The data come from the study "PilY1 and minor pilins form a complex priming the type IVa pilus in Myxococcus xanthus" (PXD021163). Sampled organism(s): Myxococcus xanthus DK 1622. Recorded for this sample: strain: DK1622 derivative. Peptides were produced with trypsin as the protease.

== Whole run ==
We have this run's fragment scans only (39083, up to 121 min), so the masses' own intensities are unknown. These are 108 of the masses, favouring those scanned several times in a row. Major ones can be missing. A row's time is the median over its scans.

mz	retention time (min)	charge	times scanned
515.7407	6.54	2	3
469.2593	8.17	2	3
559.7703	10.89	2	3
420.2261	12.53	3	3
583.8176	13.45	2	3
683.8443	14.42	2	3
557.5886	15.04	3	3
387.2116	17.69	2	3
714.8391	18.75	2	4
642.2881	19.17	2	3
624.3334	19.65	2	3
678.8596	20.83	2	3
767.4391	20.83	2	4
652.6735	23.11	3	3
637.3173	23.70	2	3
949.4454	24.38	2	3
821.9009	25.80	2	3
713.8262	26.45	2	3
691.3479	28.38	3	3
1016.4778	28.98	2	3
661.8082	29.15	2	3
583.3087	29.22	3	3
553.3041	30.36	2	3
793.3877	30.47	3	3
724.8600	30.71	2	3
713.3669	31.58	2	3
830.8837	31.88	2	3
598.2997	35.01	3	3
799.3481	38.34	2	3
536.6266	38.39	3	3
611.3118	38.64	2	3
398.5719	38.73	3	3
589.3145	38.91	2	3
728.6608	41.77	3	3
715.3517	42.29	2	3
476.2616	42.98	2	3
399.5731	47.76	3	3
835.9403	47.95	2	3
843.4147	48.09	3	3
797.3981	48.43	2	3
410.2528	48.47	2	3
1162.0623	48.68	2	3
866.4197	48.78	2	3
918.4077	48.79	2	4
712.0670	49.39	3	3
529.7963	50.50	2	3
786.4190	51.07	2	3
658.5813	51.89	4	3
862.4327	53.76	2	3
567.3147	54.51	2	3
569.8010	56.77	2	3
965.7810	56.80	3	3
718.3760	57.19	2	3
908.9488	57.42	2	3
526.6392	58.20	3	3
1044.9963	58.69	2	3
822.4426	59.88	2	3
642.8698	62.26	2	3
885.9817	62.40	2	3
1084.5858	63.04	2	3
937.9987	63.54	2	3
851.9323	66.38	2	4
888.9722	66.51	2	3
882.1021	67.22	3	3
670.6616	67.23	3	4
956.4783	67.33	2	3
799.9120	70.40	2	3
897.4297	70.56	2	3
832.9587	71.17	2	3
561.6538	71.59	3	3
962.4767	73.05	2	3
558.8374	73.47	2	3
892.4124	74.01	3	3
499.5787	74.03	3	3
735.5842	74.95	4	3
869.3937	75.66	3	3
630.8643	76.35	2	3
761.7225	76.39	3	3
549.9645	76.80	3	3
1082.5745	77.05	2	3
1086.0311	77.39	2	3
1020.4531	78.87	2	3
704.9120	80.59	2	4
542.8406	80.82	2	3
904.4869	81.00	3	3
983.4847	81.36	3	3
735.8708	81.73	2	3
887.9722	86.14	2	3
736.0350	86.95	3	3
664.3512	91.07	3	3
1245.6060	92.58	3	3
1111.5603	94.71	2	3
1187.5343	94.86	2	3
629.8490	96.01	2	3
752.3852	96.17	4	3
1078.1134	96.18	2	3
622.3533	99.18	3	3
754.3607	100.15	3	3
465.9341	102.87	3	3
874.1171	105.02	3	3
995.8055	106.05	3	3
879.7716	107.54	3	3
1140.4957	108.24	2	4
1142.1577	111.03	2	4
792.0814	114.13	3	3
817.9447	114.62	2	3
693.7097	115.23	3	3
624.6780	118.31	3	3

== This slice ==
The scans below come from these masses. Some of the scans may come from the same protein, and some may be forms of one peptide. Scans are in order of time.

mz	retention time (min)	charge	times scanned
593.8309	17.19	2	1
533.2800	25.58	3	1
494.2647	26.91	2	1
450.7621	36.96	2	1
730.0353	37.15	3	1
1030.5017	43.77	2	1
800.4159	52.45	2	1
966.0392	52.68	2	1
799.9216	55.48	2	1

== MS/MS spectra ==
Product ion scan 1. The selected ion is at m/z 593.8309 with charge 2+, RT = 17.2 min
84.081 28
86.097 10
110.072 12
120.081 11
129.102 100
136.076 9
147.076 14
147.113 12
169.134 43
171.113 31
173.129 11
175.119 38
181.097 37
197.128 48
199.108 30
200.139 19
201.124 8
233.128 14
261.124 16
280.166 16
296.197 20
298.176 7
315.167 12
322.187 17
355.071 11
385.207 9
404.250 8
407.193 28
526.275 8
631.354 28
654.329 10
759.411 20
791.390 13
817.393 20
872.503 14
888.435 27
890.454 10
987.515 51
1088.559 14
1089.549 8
Suggested sequence: AKDLQGQLSAR (very high)
From: Adventurous-gliding motility protein Z (aglZ, Q1D823)
Assigned peaks: Imm-K-NH3 at 84.081, Imm-L/I at 86.097, y_1 at 175.119, b_2 at 200.139, b_3 at 315.167, y_6 at 631.354, y_7 at 759.411, y_8 at 872.503, y_9 at 987.515

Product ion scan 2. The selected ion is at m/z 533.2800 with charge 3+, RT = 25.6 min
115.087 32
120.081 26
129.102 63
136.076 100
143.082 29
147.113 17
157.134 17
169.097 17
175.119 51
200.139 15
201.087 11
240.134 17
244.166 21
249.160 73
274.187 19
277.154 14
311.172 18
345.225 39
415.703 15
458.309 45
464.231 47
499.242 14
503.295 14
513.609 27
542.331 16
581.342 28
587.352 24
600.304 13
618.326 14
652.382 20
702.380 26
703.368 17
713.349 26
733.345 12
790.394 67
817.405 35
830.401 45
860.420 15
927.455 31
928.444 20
Suggested sequence: AAAKPAAAEDDELAVR (very high)
From: Adventurous-gliding motility protein Z (aglZ, Q1D823)
Assigned peaks: a_2 at 115.087, b_2 at 143.082, y_1 at 175.119, internal-PAA at 240.134, y_2 at 274.187, internal-PAAA at 311.172, y_3 at 345.225, y_4 at 458.309, b_7 at 581.342, y_5 at 587.352, b_8 at 652.382, y_6 at 702.380, y_7 at 817.405, y_8-H2O at 928.444

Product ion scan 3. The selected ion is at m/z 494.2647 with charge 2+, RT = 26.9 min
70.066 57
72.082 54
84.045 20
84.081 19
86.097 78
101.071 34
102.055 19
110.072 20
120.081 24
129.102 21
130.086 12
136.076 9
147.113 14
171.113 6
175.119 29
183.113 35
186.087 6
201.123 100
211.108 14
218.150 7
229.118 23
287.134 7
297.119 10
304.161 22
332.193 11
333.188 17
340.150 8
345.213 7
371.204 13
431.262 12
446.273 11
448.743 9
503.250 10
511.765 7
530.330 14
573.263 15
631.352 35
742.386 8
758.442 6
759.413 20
Compared with scan 1, this peptide measures about 199.13 Da lighter. The peaks in common include scan 1's y_1, y_6 and y_7.
Suggested sequence: DLQGQLSAR (very high)
From: Adventurous-gliding motility protein Z (aglZ, Q1D823)
Assigned peaks: Imm-Q-NH3 at 84.045, Imm-L/I at 86.097, Imm-Q at 101.071, y_1 at 175.119, internal-QG at 186.087, a_2 at 201.123, b_2-H2O at 211.108, b_2 at 229.118, y_3 at 333.188, b_3-NH3 at 340.150, y_7-H2O++ at 371.204, y_4 at 446.273, y_6 at 631.352, y_7 at 759.413

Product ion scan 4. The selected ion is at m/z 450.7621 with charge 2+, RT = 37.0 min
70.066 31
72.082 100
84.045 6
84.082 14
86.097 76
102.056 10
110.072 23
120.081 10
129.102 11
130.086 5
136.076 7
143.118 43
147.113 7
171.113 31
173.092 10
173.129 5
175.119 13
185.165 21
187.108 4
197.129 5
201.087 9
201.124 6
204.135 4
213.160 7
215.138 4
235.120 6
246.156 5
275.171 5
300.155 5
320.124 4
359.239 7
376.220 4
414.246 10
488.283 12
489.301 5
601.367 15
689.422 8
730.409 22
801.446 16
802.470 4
Suggested sequence: VAELELAR (very high)
From: Adventurous-gliding motility protein Z (aglZ, Q1D823)
Assigned peaks: Imm-V at 72.082, Imm-E-H2O at 84.045, Imm-L/I at 86.097, Imm-E at 102.056, a_2 at 143.118, b_2 at 171.113, internal-AE-CO at 173.092, y_1 at 175.119, internal-AE at 201.087, y_2 at 246.156, b_3 at 300.155, y_3 at 359.239, y_4 at 488.283, y_5 at 601.367, y_6 at 730.409, y_7 at 801.446

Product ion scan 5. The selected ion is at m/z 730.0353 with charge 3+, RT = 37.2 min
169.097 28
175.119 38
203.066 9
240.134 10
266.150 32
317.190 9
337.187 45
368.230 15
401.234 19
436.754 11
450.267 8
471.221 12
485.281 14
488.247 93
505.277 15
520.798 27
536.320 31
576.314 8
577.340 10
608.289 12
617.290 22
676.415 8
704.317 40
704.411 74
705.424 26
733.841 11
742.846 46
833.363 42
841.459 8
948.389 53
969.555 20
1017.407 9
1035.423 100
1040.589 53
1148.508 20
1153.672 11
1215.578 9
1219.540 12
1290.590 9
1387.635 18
Suggested sequence: KAPAPAPAPPAALSDESEPTDR (very high)
From: Adventurous-gliding motility protein Z (aglZ, Q1D823)
Assigned peaks: internal-AP at 169.097, y_1 at 175.119, internal-SD at 203.066, internal-APA at 240.134, internal-PAP at 266.150, b_7++ at 317.190, internal-APAP at 337.187, b_4 at 368.230, b_9++ at 401.234, y_4-NH3 at 471.221, b_11++ at 485.281, y_4 at 488.247, internal-PAPAPA at 505.277, b_12++ at 520.798, b_6 at 536.320, b_13++ at 577.340, y_5 at 617.290, a_8 at 676.415, y_6 at 704.317, b_8 at 704.411, y_14-H2O++ at 733.841, y_14++ at 742.846, y_7 at 833.363, y_8 at 948.389, b_11 at 969.555, y_9-H2O at 1017.407, y_9 at 1035.423, b_12 at 1040.589, y_10 at 1148.508, b_13 at 1153.672, y_11 at 1219.540, y_12 at 1290.590, y_13 at 1387.635

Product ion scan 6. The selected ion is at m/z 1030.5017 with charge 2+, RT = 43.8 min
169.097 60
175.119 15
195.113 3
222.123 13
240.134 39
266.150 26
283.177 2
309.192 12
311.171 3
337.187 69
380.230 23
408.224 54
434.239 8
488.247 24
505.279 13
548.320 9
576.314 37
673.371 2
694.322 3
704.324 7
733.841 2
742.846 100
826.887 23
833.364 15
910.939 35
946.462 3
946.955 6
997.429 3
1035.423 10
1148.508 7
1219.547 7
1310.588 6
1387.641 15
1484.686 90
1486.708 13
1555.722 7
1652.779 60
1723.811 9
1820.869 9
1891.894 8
Against scan 5, this peptide measures about 128.10 Da lighter. The peaks in common include scan 5's y_4, y_6, y_7, y_9, y_10, y_11, y_13 and y_14++. Shifted by that mass: that scan's b_4 to 240.134 (b_3 here), b_6 to 408.224 (b_5 here), b_8 to 576.314 (b_7 here).
Suggested sequence: APAPAPAPPAALSDESEPTDR (very high)
From: Adventurous-gliding motility protein Z (aglZ, Q1D823)
Assigned peaks: b_2 at 169.097, y_1 at 175.119, internal-PP at 195.113, b_3-H2O at 222.123, b_3 at 240.134, internal-PAP at 266.150, a_4 at 309.192, b_4 at 337.187, a_5 at 380.230, b_5 at 408.224, internal-PAPAP at 434.239, y_4 at 488.247, b_6 at 505.279, a_7 at 548.320, b_7 at 576.314, b_8 at 673.371, y_13++ at 694.322, y_6 at 704.324, y_14-H2O++ at 733.841, y_14++ at 742.846, y_16++ at 826.887, y_7 at 833.364, y_18++ at 910.939, y_19++ at 946.462, y_9 at 1035.423, y_10 at 1148.508, y_11 at 1219.547, y_13 at 1387.641, y_14 at 1484.686, y_15 at 1555.722, y_16 at 1652.779, y_17 at 1723.811, y_18 at 1820.869, y_19 at 1891.894

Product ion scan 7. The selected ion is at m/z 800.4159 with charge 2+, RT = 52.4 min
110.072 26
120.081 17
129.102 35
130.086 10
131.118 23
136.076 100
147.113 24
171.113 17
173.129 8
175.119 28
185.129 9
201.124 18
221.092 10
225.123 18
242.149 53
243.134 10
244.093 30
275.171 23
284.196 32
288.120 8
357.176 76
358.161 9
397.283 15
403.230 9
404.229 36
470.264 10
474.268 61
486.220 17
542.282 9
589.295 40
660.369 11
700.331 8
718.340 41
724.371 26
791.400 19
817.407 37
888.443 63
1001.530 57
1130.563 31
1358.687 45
Suggested sequence: IQDLELAVEN(deam)AQGAK (very high)
From: Adventurous-gliding motility protein Z (aglZ, Q1D823)
Assigned peaks: y_1-H2O at 129.102, y_1-NH3 at 130.086, y_1 at 147.113, internal-AV at 171.113, internal-LA at 185.129, y_2-NH3 at 201.124, b_2-NH3 at 225.123, b_2 at 242.149, internal-LE at 243.134, internal-QD at 244.093, y_3 at 275.171, internal-LAV at 284.196, b_3 at 357.176, internal-DLE at 358.161, y_4 at 403.230, b_4 at 470.264, y_5 at 474.268, internal-QDLE at 486.220, y_6 at 589.295, y_7-H2O at 700.331, y_7 at 718.340, parent-H2O++ at 791.400, y_8 at 817.407, y_9 at 888.443, y_10 at 1001.530, y_11 at 1130.563, y_13 at 1358.687

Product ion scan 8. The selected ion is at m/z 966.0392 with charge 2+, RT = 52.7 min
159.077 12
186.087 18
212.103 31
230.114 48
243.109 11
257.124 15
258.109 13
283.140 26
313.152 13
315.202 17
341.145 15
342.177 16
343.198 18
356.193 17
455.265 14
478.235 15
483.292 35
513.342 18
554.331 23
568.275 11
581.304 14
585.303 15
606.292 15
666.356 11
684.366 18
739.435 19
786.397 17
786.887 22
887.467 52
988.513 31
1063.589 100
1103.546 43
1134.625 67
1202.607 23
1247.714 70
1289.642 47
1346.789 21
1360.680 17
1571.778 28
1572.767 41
Suggested sequence: TQLNQVIAPAAAAQAPAPAK (high)
From: Adventurous-gliding motility protein Z (aglZ, Q1D823)
Assigned peaks: b_2-H2O at 212.103, b_2 at 230.114, internal-NQ at 243.109, y_3 at 315.202, internal-NQV at 342.177, b_3 at 343.198, internal-QLN at 356.193, internal-LNQV at 455.265, y_5 at 483.292, y_6 at 554.331, b_5-NH3 at 568.275, b_5 at 585.303, b_6-H2O at 666.356, b_6 at 684.366, y_12 at 1063.589, y_13 at 1134.625, y_14 at 1247.714, y_15 at 1346.789

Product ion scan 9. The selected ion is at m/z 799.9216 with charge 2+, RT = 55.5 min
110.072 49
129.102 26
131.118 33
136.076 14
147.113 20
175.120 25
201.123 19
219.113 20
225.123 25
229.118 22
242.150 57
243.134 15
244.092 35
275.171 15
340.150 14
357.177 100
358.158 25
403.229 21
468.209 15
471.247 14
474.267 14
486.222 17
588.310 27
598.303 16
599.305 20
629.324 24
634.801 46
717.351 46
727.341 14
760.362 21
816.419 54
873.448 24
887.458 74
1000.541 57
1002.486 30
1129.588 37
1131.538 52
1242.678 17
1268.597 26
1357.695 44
Against scan 7, the neutral mass is about 0.99 Da lighter. Shared peaks include that scan's b_2, b_3, y_1, y_3, y_4 and y_5. Moved by the same mass: that scan's y_6 to 588.310, y_7 to 717.351, y_8 to 816.419, y_9 to 887.458, y_10 to 1000.541.
Suggested sequence: IQDLELAVENAQGAK (very high)
From: Adventurous-gliding motility protein Z (aglZ, Q1D823)
Assigned peaks: y_1-H2O at 129.102, y_1 at 147.113, y_2-NH3 at 201.123, b_2-NH3 at 225.123, internal-DL at 229.118, b_2 at 242.150, internal-LE at 243.134, internal-QD at 244.092, y_3 at 275.171, b_3-NH3 at 340.150, b_3 at 357.177, internal-DLE at 358.158, y_4 at 403.229, internal-DLEL at 471.247, y_5 at 474.267, internal-QDLE at 486.222, y_6 at 588.310, b_5 at 599.305, y_7 at 717.351, y_8 at 816.419, y_9 at 887.458, y_10 at 1000.541, y_11 at 1129.588, y_12 at 1242.678, y_13 at 1357.695

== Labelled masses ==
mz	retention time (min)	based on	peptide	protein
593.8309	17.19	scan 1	AKDLQGQLSAR	aglZ
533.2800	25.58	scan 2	AAAKPAAAEDDELAVR	aglZ
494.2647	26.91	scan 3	DLQGQLSAR	aglZ
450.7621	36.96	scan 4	VAELELAR	aglZ
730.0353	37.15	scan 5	KAPAPAPAPPAALSDESEPTDR	aglZ
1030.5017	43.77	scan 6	APAPAPAPPAALSDESEPTDR	aglZ
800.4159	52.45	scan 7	IQDLELAVEN(deam)AQGAK	aglZ
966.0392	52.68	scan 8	TQLNQVIAPAAAAQAPAPAK	aglZ
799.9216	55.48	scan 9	IQDLELAVENAQGAK	aglZ

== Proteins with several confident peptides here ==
- Scans 1, 2, 3, 4, 5, 6, 7, 8 and 9: 8 peptides of Adventurous-gliding motility protein Z (aglZ, Q1D823). These scans cover residues 1171-1181, 1185-1199, 1280-1287, 1301-1336 and 1350-1371 of its 1395 residues.